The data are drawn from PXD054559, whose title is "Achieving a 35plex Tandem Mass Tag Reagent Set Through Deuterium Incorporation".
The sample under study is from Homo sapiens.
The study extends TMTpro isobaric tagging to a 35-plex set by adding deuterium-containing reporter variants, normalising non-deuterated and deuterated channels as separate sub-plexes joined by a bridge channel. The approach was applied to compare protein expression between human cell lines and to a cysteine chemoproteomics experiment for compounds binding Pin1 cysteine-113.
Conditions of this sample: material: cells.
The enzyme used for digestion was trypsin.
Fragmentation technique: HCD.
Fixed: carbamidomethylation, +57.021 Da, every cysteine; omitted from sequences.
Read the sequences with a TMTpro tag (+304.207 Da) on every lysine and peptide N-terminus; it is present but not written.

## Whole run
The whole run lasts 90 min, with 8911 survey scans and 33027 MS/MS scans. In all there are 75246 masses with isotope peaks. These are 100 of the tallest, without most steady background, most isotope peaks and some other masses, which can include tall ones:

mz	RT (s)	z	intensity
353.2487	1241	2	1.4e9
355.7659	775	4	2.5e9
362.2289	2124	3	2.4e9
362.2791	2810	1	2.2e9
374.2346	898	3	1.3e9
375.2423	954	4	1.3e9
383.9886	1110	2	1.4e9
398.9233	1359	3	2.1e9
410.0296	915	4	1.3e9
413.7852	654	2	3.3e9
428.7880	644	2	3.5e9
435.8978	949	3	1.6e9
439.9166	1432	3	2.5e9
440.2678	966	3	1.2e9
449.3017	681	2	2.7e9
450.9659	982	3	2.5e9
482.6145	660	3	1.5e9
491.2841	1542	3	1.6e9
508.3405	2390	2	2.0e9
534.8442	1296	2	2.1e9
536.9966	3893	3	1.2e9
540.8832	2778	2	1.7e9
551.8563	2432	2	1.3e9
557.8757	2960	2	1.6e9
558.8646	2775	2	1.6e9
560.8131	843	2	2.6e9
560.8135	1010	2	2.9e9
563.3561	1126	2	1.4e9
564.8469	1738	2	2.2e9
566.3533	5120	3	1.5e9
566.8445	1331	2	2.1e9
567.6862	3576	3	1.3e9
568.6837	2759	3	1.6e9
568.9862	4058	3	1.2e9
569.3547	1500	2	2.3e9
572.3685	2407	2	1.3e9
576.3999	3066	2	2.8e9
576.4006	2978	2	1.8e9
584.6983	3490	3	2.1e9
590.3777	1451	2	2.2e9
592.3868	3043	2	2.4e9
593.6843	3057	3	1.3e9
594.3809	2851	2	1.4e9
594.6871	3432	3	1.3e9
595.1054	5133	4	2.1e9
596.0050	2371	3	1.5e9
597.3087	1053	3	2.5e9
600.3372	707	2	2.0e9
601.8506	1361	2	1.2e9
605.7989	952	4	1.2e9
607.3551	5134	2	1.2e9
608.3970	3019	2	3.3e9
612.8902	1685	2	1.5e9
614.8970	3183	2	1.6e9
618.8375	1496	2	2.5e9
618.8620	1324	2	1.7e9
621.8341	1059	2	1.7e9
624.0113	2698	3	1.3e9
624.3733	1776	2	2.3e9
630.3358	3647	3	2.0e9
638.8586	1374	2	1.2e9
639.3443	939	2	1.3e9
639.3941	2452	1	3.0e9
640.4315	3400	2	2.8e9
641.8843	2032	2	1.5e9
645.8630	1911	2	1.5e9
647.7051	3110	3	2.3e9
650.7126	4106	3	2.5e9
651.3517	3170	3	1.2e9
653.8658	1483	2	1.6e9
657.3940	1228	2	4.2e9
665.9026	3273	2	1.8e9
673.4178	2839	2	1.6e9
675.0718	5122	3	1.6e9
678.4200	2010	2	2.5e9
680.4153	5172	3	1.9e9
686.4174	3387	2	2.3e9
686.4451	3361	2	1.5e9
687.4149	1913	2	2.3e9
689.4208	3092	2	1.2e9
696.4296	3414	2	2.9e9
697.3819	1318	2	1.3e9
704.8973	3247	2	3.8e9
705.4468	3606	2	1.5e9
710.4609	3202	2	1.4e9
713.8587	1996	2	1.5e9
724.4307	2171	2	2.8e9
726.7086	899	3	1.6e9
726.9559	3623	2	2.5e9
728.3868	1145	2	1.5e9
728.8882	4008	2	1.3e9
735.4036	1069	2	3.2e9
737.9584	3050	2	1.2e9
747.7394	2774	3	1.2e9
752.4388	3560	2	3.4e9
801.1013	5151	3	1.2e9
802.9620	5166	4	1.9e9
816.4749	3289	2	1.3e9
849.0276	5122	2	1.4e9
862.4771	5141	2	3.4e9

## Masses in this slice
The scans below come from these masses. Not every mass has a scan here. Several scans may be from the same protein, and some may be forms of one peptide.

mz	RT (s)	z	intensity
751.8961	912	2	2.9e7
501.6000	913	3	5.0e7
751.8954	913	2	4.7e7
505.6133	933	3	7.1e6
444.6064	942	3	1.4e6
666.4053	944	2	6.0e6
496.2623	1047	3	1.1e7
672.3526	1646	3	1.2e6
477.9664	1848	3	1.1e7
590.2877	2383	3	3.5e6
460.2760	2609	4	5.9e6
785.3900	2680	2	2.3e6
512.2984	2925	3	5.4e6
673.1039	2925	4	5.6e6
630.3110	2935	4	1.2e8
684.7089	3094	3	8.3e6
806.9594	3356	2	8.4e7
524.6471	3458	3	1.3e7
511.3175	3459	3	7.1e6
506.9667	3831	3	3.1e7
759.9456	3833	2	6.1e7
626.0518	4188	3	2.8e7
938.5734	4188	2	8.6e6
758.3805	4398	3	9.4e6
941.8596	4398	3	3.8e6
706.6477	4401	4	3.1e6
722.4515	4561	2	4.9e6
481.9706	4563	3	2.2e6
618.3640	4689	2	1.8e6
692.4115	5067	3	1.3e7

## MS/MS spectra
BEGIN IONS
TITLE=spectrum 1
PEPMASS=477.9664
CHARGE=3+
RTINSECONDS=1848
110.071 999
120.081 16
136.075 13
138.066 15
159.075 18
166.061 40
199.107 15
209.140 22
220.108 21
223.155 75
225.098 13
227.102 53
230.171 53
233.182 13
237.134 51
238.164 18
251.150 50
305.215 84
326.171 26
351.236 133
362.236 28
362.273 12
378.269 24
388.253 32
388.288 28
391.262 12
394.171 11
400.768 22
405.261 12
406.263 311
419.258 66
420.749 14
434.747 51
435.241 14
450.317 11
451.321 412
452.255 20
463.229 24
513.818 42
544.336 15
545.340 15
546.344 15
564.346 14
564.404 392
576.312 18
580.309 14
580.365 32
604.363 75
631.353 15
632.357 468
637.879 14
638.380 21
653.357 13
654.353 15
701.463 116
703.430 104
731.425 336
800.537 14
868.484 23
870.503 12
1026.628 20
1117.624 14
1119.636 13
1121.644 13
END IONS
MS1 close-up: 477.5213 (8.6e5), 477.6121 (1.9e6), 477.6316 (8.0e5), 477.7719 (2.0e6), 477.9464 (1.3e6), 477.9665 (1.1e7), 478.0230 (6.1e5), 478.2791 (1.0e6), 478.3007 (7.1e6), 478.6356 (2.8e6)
Potential peptides:
- TPEVHLK, confident, 99%
Matched peaks:
110.07  H immonium
199.11  internal PE-CO
209.14  internal VH-CO
223.16  internal HL-CO
227.10  internal PE
237.13  internal VH
251.15  internal HL
305.22  intact tag
326.17  internal PEV
351.24  y3²⁺
378.27  a1
400.77  y4²⁺
406.26  b1
434.75  b5²⁺
451.32  y1
463.23  internal PEVH
513.82  y6²⁺
564.40  y2
576.31  internal PEVHL
604.36  a3
632.36  b3
701.46  y3
703.43  a4
731.43  b4
800.54  y4
868.48  b5
1026.63  y6

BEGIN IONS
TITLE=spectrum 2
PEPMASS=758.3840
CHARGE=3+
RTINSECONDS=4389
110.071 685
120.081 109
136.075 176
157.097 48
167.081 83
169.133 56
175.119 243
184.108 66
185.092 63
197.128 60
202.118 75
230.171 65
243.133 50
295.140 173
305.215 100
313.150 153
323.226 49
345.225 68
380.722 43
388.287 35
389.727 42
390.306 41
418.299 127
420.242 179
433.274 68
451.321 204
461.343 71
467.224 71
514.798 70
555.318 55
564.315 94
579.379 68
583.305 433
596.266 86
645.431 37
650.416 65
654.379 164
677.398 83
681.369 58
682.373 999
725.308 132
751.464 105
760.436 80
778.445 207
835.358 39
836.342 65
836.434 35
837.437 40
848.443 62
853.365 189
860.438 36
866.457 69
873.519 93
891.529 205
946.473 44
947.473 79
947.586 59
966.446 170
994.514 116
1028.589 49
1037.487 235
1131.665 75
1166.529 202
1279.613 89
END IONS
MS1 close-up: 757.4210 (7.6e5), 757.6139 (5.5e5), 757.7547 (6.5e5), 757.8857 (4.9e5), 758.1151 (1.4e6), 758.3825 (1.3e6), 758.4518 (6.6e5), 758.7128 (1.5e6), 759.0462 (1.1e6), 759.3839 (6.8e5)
Potential peptides:
- DYVPSQLEALQEEYER, confident, 99%
Matched peaks:
136.08  Y immonium
157.10  internal PS-CO
167.08  internal PS-H2O
169.13  internal VP-CO
175.12  y1
185.09  internal PS
197.13  internal VP
243.13  internal LE
295.14  internal PSQ-H2O
305.22  intact tag
313.15  internal PSQ
420.24  b1
467.22  y3
583.31  b2
596.27  y4
654.38  a3
682.37  b3
725.31  y5
835.36  y6-H2O
836.34  y6-NH3
848.44  b5-H2O
853.37  y6
866.46  b5
966.45  y7
994.51  b6
1037.49  y8
1166.53  y9
1279.61  y10

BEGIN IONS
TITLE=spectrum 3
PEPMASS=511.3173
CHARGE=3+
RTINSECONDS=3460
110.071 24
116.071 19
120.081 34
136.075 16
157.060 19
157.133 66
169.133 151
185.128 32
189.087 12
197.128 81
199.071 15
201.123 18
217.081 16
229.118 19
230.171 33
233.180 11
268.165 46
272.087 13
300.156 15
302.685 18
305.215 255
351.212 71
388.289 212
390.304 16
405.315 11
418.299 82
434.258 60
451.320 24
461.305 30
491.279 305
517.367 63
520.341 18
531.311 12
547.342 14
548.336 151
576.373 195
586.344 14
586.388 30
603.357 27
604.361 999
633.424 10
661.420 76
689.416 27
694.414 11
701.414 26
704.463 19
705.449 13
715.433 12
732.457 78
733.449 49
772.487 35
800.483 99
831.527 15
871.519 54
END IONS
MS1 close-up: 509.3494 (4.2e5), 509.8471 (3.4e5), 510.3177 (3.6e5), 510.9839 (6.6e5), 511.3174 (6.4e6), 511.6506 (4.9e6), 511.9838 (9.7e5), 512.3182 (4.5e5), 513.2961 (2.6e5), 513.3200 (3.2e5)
Potential peptides:
- EGLPVALD[Dehydrated]K, fairly confident, 90%
Matched peaks:
157.13  internal AL-CO
169.13  internal PV-CO
185.13  internal AL
197.13  internal PV
268.17  internal GLP
305.22  intact tag
434.26  b1
451.32  y1
491.28  b2
531.31  y2-NH3
548.34  y2
576.37  a3
604.36  b3
661.42  y3
701.41  b4
715.43  y4-NH3
732.46  y4
772.49  a5
800.48  b5
831.53  y5
871.52  b6

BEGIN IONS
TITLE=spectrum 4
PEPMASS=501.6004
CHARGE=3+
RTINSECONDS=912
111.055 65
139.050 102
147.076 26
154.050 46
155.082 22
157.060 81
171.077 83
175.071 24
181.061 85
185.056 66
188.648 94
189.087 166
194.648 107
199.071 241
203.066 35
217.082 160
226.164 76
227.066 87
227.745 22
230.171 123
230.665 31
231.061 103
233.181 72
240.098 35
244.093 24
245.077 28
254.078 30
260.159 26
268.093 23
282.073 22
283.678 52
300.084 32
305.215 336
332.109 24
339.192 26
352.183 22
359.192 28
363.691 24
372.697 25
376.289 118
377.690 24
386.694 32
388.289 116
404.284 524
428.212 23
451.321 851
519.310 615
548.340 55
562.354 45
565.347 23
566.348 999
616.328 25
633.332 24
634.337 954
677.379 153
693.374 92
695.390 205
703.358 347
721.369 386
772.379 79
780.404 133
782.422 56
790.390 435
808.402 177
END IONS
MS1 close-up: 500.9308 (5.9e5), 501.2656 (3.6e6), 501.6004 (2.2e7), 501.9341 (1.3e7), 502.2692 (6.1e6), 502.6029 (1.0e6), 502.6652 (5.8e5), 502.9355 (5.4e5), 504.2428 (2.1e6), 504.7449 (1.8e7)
Potential peptides:
- VDDSSEDK, confident, 99%
Matched peaks:
147.08  internal SS-CO
157.06  internal SS-H2O
175.07  internal SS
185.06  internal DS-H2O
189.09  internal SE-CO
199.07  internal SE-H2O
203.07  internal DS
217.08  internal SE
226.16  y1²⁺
227.07  internal ED-H2O
231.06  internal DD
245.08  internal ED
283.68  y2²⁺
305.22  intact tag
332.11  internal SED
339.19  y3-H2O²⁺
376.29  a1
404.28  b1
451.32  y1
519.31  b2
548.34  y2-H2O
566.35  y2
616.33  b3-H2O
634.34  b3
677.38  y3-H2O
693.37  a4
695.39  y3
703.36  b4-H2O
721.37  b4
780.40  a5
782.42  y4
790.39  b5-H2O
808.40  b5

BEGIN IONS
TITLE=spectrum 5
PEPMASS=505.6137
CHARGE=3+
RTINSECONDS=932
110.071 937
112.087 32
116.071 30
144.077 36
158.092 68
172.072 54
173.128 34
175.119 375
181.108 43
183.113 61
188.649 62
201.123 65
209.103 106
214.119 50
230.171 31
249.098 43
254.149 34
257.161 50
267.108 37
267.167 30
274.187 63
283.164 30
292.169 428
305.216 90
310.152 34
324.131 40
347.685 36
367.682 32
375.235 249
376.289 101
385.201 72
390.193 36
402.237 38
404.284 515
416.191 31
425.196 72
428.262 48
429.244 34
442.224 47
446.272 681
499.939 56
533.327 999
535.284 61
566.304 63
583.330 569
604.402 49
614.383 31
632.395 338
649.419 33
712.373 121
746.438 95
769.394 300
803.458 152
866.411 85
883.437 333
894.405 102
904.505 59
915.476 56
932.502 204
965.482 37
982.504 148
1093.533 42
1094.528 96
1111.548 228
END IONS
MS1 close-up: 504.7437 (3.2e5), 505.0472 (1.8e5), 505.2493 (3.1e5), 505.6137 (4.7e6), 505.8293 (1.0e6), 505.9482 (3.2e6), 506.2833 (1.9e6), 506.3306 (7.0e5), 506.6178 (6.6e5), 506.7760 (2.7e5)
Potential peptides:
- VEVNGEHATVR, confident, 99%
Matched peaks:
110.07  H immonium
112.09  R-NH3 immonium
144.08  internal NG-CO
158.09  y1-NH3
172.07  internal NG
173.13  internal TV-CO
175.12  y1
181.11  internal HA-CO
183.11  internal TV-H2O
201.12  internal TV
209.10  internal HA
214.12  internal VN
249.10  internal EH-H2O
257.16  y2-NH3
267.11  internal EH
274.19  y2
283.16  y5-H2O²⁺
292.17  y5²⁺
305.22  intact tag
310.15  internal HAT
324.13  internal GEH
347.69  y6-H2O²⁺
375.24  y3
376.29  a1
385.20  y7²⁺
404.28  b1
428.26  y4-H2O
429.24  y4-NH3
442.22  y8²⁺
446.27  y4
499.94  precursor-NH3³⁺
533.33  b2
535.28  b7²⁺
566.30  y5-NH3
583.33  y5
604.40  a3
614.38  b3-H2O
632.40  b3
712.37  y6
746.44  b4
769.39  y7
803.46  b5
866.41  y8-NH3
883.44  y8
904.51  a6
915.48  b6-NH3
932.50  b6
965.48  y9-NH3
982.50  y9
1093.53  y10-H2O
1094.53  y10-NH3
1111.55  y10

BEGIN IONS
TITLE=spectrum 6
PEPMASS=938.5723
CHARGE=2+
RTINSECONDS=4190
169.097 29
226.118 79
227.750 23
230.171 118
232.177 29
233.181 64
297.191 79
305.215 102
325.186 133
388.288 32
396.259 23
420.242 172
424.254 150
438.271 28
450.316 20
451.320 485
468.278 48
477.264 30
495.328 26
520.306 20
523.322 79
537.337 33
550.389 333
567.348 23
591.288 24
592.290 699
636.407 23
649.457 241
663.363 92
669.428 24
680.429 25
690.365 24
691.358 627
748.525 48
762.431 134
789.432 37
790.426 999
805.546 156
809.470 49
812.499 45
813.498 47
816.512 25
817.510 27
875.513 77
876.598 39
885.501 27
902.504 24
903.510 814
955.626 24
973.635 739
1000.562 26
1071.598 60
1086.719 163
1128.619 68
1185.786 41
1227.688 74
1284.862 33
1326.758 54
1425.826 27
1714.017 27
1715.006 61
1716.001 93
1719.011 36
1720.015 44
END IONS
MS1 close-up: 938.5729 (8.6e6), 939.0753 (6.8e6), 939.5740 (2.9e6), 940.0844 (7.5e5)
Potential peptides:
- DGDVVLPAGVVVK, confident, 99%
Matched peaks:
169.10  internal PA
226.12  internal PAG
305.22  intact tag
325.19  internal PAGV
420.24  b1
424.25  internal PAGVV
451.32  y1
477.26  b2
523.32  internal PAGVVV
550.39  y2
592.29  b3
649.46  y3
663.36  a4
691.36  b4
748.53  y4
762.43  a5
790.43  b5
805.55  y5
875.51  a6
885.50  b6-H2O
903.51  b6
973.64  y7
1000.56  b7
1071.60  b8
1086.72  y8
1128.62  b9
1185.79  y9
1227.69  b10
1284.86  y10
1326.76  b11
1425.83  b12

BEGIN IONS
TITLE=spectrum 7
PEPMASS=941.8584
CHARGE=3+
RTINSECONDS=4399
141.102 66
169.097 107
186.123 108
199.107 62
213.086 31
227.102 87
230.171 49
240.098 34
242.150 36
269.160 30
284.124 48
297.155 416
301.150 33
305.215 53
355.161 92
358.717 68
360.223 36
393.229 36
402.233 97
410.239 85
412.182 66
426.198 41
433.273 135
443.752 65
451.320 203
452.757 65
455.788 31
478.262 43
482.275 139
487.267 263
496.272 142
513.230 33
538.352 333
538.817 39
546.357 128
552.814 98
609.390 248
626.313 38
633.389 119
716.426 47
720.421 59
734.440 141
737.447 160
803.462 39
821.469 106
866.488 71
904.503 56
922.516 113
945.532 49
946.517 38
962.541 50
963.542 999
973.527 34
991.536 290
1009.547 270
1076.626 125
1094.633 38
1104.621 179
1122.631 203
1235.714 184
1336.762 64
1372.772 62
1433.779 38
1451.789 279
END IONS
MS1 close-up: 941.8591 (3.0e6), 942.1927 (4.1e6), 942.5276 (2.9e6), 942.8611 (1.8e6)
Potential peptides:
- QLSTSTSILTDPAQLPEQASK, confident, 99%
Matched peaks:
141.10  internal PA-CO
169.10  internal PA
199.11  internal PE-CO
213.09  internal DP
227.10  internal PE
242.15  internal QL
284.12  internal DPA
297.16  internal PAQ
305.22  intact tag
355.16  internal PEQ
360.22  y4-H2O²⁺
410.24  internal PAQL
412.18  internal DPAQ
426.20  internal PEQA
433.27  b1
451.32  y1
482.28  y6²⁺
513.23  internal PEQAS
538.35  y2
538.82  y7²⁺
546.36  b2
609.39  y3
633.39  b3
716.43  b4-H2O
720.42  y4-NH3
734.44  b4
737.45  y4
803.46  b5-H2O
821.47  b5
866.49  y5
904.50  b6-H2O
922.52  b6
945.53  y6-H2O
946.52  y6-NH3
963.54  y6
991.54  b7-H2O
1009.55  b7
1076.63  y7
1094.63  a8
1104.62  b8-H2O
1122.63  b8
1235.71  b9
1336.76  b10
1372.77  y10
1433.78  b11-H2O
1451.79  b11

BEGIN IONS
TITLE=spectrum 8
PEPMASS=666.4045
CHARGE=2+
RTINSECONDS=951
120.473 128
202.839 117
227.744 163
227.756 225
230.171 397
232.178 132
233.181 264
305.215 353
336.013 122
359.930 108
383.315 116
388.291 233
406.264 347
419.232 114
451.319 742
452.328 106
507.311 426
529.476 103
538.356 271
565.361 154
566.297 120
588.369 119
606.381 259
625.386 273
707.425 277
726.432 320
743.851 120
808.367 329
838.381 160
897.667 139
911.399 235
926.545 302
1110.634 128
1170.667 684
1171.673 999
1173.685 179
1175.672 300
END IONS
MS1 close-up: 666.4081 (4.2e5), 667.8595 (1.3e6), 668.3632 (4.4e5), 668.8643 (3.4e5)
Potential peptides:
- TTVTSSK, confident, 99%
Matched peaks:
305.22  intact tag
406.26  b1
451.32  y1
507.31  b2
538.36  y2
588.37  b3-H2O
606.38  b3
625.39  y3
707.43  b4
726.43  y4
926.55  y6

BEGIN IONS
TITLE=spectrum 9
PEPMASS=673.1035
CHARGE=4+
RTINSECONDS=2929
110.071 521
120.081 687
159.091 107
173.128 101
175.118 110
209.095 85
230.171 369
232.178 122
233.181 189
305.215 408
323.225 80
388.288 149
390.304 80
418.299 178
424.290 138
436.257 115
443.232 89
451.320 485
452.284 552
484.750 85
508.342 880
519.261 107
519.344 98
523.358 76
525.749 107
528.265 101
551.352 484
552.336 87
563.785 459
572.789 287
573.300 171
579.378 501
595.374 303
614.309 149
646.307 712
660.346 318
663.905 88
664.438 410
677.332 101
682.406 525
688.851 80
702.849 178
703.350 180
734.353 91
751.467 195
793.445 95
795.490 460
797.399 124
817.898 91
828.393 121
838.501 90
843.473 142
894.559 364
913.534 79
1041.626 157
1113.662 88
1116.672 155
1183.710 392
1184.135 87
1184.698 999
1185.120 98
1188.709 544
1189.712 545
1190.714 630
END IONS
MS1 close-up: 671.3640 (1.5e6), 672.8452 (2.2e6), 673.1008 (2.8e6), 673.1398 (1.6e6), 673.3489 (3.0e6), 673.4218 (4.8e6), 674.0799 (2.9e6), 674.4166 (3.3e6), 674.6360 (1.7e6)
Potential peptides:
- MHSPQTSAM[Oxidation]LFTVDNEAGK isolated at M+1, fairly confident, 85%
Matched peaks:
110.07  H immonium
120.08  F immonium
305.22  intact tag
436.26  b1
443.23  b5²⁺
451.32  y1
484.75  b6-H2O²⁺
508.34  y2
528.27  b7-H2O²⁺
563.79  b8-H2O²⁺
572.79  b8²⁺
579.38  y3
646.31  b9²⁺
660.35  b3
702.85  b10²⁺
703.35  b10²⁺+i
817.90  b12-H2O²⁺

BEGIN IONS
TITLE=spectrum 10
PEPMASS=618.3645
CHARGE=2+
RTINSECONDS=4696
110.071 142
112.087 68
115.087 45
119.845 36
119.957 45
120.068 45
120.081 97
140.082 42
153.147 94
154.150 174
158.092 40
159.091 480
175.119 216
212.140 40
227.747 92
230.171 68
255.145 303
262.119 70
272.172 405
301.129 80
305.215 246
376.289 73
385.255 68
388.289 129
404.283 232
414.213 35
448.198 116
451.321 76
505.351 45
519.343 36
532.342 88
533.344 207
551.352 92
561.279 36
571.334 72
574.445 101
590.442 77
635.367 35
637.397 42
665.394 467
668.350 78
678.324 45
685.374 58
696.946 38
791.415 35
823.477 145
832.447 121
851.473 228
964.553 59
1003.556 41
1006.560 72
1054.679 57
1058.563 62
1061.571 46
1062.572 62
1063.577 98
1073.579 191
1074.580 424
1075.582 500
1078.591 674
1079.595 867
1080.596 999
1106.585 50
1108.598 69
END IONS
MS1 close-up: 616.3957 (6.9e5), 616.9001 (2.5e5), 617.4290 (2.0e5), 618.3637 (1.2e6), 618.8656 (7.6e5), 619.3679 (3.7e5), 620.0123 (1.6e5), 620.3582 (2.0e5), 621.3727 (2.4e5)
Potential peptides:
- VFNWIPR, confident, 99%
Matched peaks:
112.09  R-NH3 immonium
120.08  F immonium
158.09  y1-NH3
159.09  W immonium
175.12  y1
255.15  y2-NH3
272.17  y2
305.22  intact tag
376.29  a1
385.26  y3
404.28  b1
414.21  internal NWI
448.20  internal FNW
533.34  b2-H2O
551.35  b2
561.28  internal FNWI
571.33  y4
637.40  a3
665.39  b3
668.35  y5-NH3
685.37  y5
823.48  a4
832.45  y6
851.47  b4
964.55  b5

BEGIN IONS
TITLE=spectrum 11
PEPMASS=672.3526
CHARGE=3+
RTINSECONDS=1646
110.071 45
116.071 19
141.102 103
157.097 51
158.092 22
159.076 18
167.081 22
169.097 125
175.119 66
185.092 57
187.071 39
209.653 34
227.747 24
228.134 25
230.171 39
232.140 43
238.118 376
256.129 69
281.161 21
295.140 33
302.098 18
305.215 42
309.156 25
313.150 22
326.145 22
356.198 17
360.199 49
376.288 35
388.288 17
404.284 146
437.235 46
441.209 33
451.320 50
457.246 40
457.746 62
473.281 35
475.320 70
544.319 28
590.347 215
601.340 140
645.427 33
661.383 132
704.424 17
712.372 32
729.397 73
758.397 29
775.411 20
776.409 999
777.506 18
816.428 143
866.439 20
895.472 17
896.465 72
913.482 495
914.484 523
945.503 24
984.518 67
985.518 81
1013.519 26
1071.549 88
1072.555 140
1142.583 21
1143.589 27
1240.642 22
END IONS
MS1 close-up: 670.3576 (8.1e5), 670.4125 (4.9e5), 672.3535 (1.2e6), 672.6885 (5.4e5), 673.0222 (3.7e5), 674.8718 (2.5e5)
Potential peptides:
- VADADPASAPSQGALQGR, confident, 99%
Matched peaks:
141.10  internal PA-CO
157.10  internal PS-CO
158.09  y1-NH3
159.08  internal AS
167.08  internal PS-H2O
169.10  internal PA
175.12  y1
185.09  internal PS
187.07  internal AD
232.14  y2
238.12  internal PAS-H2O
256.13  internal PAS
295.14  internal PSQ-H2O
302.10  internal DAD
305.22  intact tag
313.15  internal PSQ
360.20  y3
376.29  a1
404.28  b1
441.21  internal PSQGA
457.25  y9²⁺
473.28  y4
475.32  b2
544.32  y5
590.35  b3
601.34  y6
661.38  b4
712.37  y7-NH3
729.40  y7
758.40  b5-H2O
776.41  b5
816.43  y8
895.47  y9-H2O
896.47  y9-NH3
913.48  y9
914.48  y9+i
984.52  y10
985.52  y10+i
1013.52  b8-H2O
1071.55  y11
1142.58  y12
1143.59  y12+i

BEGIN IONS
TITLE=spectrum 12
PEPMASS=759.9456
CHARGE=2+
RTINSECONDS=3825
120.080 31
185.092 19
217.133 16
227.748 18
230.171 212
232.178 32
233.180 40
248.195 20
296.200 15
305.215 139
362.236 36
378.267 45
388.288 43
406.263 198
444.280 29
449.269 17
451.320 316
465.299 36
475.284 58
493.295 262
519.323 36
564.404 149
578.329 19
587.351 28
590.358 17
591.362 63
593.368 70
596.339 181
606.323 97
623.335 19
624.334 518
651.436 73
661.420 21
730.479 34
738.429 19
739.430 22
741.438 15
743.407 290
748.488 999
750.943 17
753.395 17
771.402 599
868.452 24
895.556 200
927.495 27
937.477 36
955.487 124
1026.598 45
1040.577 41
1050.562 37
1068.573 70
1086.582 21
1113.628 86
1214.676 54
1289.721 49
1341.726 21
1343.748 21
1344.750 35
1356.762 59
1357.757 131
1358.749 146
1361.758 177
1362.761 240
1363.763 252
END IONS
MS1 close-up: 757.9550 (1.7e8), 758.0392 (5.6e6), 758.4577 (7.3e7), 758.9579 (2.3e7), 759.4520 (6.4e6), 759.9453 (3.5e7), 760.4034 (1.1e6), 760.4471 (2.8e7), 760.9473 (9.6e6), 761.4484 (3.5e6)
Potential peptides:
- TSMFPSLK, confident, 99%
Matched peaks:
120.08  F immonium
185.09  internal PS
305.22  intact tag
378.27  a1
406.26  b1
451.32  y1
465.30  a2
475.28  b2-H2O
493.30  b2
564.40  y2
596.34  a3
606.32  b3-H2O
624.33  b3
651.44  y3
730.48  y4-H2O
743.41  a4
748.49  y4
750.94  precursor-H2O²⁺
753.40  b4-H2O
771.40  b4
868.45  b5
895.56  y5
927.50  a6
937.48  b6-H2O
955.49  b6
1026.60  y6
1040.58  a7
1050.56  b7-H2O
1068.57  b7
1113.63  y7

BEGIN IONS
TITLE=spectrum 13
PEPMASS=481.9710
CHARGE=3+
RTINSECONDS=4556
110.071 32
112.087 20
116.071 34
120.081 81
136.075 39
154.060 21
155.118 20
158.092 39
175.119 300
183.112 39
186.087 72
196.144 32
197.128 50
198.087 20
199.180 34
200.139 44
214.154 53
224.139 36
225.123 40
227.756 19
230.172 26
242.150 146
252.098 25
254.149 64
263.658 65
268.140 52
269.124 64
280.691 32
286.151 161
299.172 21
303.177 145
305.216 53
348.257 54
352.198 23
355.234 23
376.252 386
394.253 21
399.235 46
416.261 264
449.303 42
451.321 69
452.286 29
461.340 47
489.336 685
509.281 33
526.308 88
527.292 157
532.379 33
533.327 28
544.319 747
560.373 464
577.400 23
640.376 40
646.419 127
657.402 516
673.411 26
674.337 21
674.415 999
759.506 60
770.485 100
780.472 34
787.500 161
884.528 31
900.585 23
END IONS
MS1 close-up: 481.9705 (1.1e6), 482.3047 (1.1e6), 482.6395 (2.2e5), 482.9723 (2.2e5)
Potential peptides:
- ALANLLQIQR, confident, 99%
Matched peaks:
112.09  R-NH3 immonium
158.09  y1-NH3
175.12  y1
186.09  internal AN
214.15  internal LQ-CO
242.15  internal LQ
286.15  y2-NH3
299.17  internal LAN
303.18  y2
305.22  intact tag
348.26  a1
355.23  internal LLQ
376.25  b1
399.24  y3-NH3
416.26  y3
461.34  a2
489.34  b2
526.31  y4-H2O
527.29  y4-NH3
532.38  a3
544.32  y4
560.37  b3
640.38  y5-NH3
646.42  a4
657.40  y5
674.42  b4
759.51  a5
770.49  y6
787.50  b5
884.53  y7
900.59  b6

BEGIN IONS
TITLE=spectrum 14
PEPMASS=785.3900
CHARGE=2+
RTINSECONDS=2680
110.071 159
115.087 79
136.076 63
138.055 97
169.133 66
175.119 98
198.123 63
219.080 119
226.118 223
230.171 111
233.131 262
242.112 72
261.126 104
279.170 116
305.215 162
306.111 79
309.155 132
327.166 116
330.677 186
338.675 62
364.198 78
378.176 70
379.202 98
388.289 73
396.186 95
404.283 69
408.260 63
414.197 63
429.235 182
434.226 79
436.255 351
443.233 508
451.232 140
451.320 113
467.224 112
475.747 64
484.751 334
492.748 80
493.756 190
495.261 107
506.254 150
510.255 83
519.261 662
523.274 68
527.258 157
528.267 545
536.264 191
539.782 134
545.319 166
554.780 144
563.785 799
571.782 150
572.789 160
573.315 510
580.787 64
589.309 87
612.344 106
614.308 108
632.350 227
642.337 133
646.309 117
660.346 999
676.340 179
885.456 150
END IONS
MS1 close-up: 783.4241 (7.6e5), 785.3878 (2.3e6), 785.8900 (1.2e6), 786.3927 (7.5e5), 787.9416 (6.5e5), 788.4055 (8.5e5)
Potential peptides:
- MHSPQTSAM[Oxidation]LF, confident, 99%
Matched peaks:
110.07  H immonium
198.12  internal PQ-CO
219.08  internal AM[Oxidation]
226.12  internal PQ
233.13  internal M[Oxidation]L-CO
261.13  internal M[Oxidation]L
279.17  y2
305.22  intact tag
306.11  internal SAM[Oxidation]
309.16  internal PQT-H2O
327.17  internal PQT
408.26  a1
414.20  internal SPQT
434.23  b5-H2O²⁺
436.26  b1
443.23  b5²⁺
484.75  b6-H2O²⁺
493.76  b6²⁺
528.27  b7-H2O²⁺
545.32  a2
563.79  b8-H2O²⁺
572.79  b8²⁺
573.32  b2
632.35  a3
642.34  b3-H2O
646.31  b9²⁺
660.35  b3
885.46  b5

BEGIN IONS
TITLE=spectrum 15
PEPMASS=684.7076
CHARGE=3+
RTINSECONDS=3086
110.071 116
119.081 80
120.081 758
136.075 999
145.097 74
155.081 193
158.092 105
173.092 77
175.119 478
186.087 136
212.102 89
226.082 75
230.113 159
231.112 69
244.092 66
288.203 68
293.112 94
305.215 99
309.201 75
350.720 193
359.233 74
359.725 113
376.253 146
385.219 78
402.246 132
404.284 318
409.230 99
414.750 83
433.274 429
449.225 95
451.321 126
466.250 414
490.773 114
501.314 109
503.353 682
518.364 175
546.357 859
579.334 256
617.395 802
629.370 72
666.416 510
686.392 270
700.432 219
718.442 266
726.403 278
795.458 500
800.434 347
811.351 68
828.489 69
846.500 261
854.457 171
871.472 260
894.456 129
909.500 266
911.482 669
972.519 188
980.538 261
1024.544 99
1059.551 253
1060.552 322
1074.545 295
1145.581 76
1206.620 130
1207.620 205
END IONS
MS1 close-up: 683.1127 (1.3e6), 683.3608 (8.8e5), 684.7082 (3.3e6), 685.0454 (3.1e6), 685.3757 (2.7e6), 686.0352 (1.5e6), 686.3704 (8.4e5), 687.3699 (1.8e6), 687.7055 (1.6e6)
Potential peptides:
- AGIATQFSTANGQVNLR, confident, 99%
Matched peaks:
120.08  F immonium
145.10  internal AT-CO
155.08  internal AT-H2O
158.09  y1-NH3
173.09  internal AT
175.12  y1
186.09  internal AN
212.10  internal TQ-H2O
230.11  internal TQ
288.20  y2
305.22  intact tag
376.25  b1
385.22  y3-NH3
402.25  y3
433.27  b2
501.31  y4
518.36  a3
546.36  b3
617.40  b4
629.37  y5
686.39  y6
700.43  b5-H2O
718.44  b5
800.43  y7
828.49  b6-H2O
846.50  b6
871.47  y8
972.52  y9
1059.55  y10
1060.55  y10+i
1206.62  y11
Looks chimeric with: VVYENAYGQFIGPHR [z=3] - y3 409.23, y4 466.25, b2 503.35, y5 579.33, b3 666.42, y6 726.40, b4 795.46, y7 854.46, b5 909.50, y8 911.48, b6 980.54, y9 1074.55, y10 1145.58

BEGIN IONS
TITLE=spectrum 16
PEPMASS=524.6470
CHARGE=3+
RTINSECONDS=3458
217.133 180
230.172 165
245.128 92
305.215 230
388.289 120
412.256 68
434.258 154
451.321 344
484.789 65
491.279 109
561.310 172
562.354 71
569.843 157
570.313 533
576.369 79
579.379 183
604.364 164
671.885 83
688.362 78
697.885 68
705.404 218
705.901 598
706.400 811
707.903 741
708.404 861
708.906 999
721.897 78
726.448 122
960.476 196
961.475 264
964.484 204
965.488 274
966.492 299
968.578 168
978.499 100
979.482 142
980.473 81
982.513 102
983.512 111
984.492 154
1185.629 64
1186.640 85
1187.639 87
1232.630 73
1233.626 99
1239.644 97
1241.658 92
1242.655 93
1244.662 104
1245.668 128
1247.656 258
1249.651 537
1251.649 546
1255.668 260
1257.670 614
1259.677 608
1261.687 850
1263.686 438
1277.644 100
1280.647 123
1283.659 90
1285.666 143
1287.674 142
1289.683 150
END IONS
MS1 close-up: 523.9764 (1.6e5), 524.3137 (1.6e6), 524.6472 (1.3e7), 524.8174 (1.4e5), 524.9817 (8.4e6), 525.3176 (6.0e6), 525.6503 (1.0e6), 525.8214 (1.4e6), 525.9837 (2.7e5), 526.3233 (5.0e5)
Potential peptides: no reliable match

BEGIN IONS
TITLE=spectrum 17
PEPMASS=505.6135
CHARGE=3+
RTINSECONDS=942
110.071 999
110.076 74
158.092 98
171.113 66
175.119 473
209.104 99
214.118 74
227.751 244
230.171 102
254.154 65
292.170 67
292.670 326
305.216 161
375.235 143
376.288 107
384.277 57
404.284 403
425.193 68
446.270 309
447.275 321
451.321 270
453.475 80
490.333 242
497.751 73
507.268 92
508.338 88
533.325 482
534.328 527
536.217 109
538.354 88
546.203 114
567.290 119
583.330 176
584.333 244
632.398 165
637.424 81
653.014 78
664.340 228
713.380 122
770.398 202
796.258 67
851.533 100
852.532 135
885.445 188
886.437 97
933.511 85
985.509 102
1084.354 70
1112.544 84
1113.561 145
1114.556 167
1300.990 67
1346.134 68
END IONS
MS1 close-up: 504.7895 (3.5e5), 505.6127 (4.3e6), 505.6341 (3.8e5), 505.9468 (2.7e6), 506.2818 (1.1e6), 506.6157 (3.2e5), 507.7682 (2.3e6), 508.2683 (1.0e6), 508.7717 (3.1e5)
The same precursor as scan 5 and at about the same time. The peaks in common include scan 5's b1, b2, b3, y1, y3, y4, y5 and y5²⁺.
Potential peptides:
- VEVNGEHATVR, confident, 99%
Matched peaks:
110.07  H immonium
158.09  y1-NH3
175.12  y1
292.17  y5²⁺
305.22  intact tag
375.24  y3
376.29  a1
404.28  b1
446.27  y4
533.33  b2
583.33  y5
632.40  b3

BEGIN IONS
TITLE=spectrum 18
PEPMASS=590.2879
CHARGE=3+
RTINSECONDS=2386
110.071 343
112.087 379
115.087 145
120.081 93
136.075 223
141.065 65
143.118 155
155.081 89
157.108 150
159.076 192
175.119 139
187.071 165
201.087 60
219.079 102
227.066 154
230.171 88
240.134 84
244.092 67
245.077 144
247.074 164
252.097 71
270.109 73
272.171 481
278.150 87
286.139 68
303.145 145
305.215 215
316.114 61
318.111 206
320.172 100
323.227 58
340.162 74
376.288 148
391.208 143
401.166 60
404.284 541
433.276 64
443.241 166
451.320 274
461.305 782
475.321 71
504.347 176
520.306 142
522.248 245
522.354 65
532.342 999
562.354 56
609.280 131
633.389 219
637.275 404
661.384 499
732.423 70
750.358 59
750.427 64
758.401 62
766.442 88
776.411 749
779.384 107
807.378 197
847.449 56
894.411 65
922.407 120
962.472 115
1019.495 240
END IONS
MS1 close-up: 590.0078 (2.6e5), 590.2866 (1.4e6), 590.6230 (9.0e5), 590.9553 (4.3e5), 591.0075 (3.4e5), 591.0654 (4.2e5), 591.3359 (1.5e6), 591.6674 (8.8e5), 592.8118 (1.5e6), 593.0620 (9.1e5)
Potential peptides: none found

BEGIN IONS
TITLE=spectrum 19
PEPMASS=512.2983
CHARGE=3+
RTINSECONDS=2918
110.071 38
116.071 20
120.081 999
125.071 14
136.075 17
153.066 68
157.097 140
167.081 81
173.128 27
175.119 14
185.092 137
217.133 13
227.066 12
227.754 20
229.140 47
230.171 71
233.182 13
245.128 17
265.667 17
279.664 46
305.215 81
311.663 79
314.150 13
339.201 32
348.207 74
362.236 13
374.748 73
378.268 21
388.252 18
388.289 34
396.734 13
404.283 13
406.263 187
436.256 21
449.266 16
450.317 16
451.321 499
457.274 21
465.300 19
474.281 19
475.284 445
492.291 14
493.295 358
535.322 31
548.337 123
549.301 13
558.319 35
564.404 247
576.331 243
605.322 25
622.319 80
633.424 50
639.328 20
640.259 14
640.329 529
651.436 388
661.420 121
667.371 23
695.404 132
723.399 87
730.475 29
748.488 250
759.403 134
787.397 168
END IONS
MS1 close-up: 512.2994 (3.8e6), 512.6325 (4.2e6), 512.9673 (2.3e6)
Against scan 12, the neutral mass is about 16.00 Da heavier. The peaks in common include that scan's b1, b2, y1, y2, y3 and y4. Shifted by that mass: that scan's b3 to 640.33, b4 to 787.40.
Potential peptides:
- TSM[Oxidation]FPSLK, confident, 99%
Matched peaks:
120.08  F immonium
157.10  internal PS-CO
167.08  internal PS-H2O
185.09  internal PS
217.13  internal FP-CO
245.13  internal FP
305.22  intact tag
374.75  y4²⁺
378.27  a1
406.26  b1
451.32  y1
465.30  a2
475.28  b2-H2O
493.30  b2
564.40  y2
576.33  b3-CH4SO
622.32  b3-H2O
633.42  y3-H2O
640.33  b3
651.44  y3
723.40  b4-CH4SO
730.48  y4-H2O
748.49  y4
759.40  a4
787.40  b4

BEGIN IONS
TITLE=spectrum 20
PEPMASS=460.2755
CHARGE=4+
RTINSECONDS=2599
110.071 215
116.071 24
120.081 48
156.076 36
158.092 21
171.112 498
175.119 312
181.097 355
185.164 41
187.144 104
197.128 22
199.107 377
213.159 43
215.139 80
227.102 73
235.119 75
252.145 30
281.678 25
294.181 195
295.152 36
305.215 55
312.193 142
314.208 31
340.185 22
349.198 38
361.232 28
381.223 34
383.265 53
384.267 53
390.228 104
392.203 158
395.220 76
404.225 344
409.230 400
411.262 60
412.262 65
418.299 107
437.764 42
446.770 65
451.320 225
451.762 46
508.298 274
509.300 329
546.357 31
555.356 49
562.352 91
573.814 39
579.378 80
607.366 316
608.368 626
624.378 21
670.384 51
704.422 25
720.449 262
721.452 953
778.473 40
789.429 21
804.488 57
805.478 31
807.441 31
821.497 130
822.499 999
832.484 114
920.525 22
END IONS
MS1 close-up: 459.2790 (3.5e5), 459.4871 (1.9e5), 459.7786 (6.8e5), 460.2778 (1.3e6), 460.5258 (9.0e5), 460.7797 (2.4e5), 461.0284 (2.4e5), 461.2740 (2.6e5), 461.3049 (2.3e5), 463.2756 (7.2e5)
Potential peptides:
- IHN[Deamidated]HLPEIQK, confident, 99%
Matched peaks:
110.07  H immonium
281.68  y2-NH3²⁺
305.22  intact tag
340.19  internal LPE
395.22  b4-H2O²⁺
404.23  b4²⁺
418.30  b1
451.32  y1
451.76  b5-H2O²⁺
555.36  b2
562.35  y2-NH3
573.81  b7²⁺
579.38  y2
670.38  b3
789.43  b4-H2O
807.44  b4
821.50  y4
920.53  b5

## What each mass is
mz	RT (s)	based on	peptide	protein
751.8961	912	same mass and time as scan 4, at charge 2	VDDSSEDK	AARS1
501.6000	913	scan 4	VDDSSEDK	AARS1
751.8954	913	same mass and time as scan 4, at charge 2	VDDSSEDK	AARS1
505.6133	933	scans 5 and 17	VEVNGEHATVR	TBCE
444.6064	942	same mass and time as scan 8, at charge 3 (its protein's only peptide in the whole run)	TTVTSSK	PHC3 (rests on one peptide)
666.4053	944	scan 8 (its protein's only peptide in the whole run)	TTVTSSK	PHC3 (rests on one peptide)
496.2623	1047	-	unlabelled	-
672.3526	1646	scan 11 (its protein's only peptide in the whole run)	VADADPASAPSQGALQGR	RAB34 (rests on one peptide)
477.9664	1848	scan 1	TPEVHLK	IFT172
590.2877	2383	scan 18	unlabelled	-
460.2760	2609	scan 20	IHN[Deamidated]HLPEIQK	OXA1L
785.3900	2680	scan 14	MHSPQTSAM[Oxidation]LF	AARS1
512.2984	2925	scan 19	TSM[Oxidation]FPSLK	TBCE
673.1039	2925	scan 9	MHSPQTSAM[Oxidation]LFTVDNEAGK isolated at M+1	AARS1
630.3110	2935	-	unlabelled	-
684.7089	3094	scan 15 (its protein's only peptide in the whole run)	AGIATQFSTANGQVNLR	ZNF148 (rests on one peptide)
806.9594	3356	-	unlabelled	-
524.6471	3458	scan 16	unlabelled	-
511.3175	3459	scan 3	EGLPVALD[Dehydrated]K	RTRAF
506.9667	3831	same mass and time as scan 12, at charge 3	TSMFPSLK	TBCE
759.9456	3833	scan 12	TSMFPSLK	TBCE
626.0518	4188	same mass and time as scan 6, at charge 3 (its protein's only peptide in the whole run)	DGDVVLPAGVVVK	SNIP1 (rests on one peptide)
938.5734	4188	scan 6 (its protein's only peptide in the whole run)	DGDVVLPAGVVVK	SNIP1 (rests on one peptide)
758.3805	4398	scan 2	DYVPSQLEALQEEYER	IFT172
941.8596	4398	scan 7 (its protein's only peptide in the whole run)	QLSTSTSILTDPAQLPEQASK	MLXIP (rests on one peptide)
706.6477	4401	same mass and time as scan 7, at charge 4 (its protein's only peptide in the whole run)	QLSTSTSILTDPAQLPEQASK	MLXIP (rests on one peptide)
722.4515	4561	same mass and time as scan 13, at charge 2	ALANLLQIQR	RTRAF
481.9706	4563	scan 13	ALANLLQIQR	RTRAF
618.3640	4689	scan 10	VFNWIPR	IFT172
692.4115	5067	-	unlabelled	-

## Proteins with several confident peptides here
- Scans 1, 2 and 10: 3 peptides of Intraflagellar transport protein 172 homolog (IFT172, Q9UG01). These scans cover residues 265-271, 1141-1147 and 1251-1266 of its 1749 residues.
- Scans 3 and 13: 2 peptides of RNA transcription, translation and transport factor protein (RTRAF, Q9Y224). These scans cover residues 136-145 and 177-185 of its 244 residues.
- Scans 4, 9 and 14: 3 peptides of Alanine--tRNA ligase, cytoplasmic (AARS1, P49588). These scans cover residues 551-558 and 880-898 of its 968 residues.
- Scans 5, 12, 17 and 19: 2 peptides of Tubulin-specific chaperone E (TBCE, Q15813). These scans cover residues 14-24 and 303-310 of its 527 residues.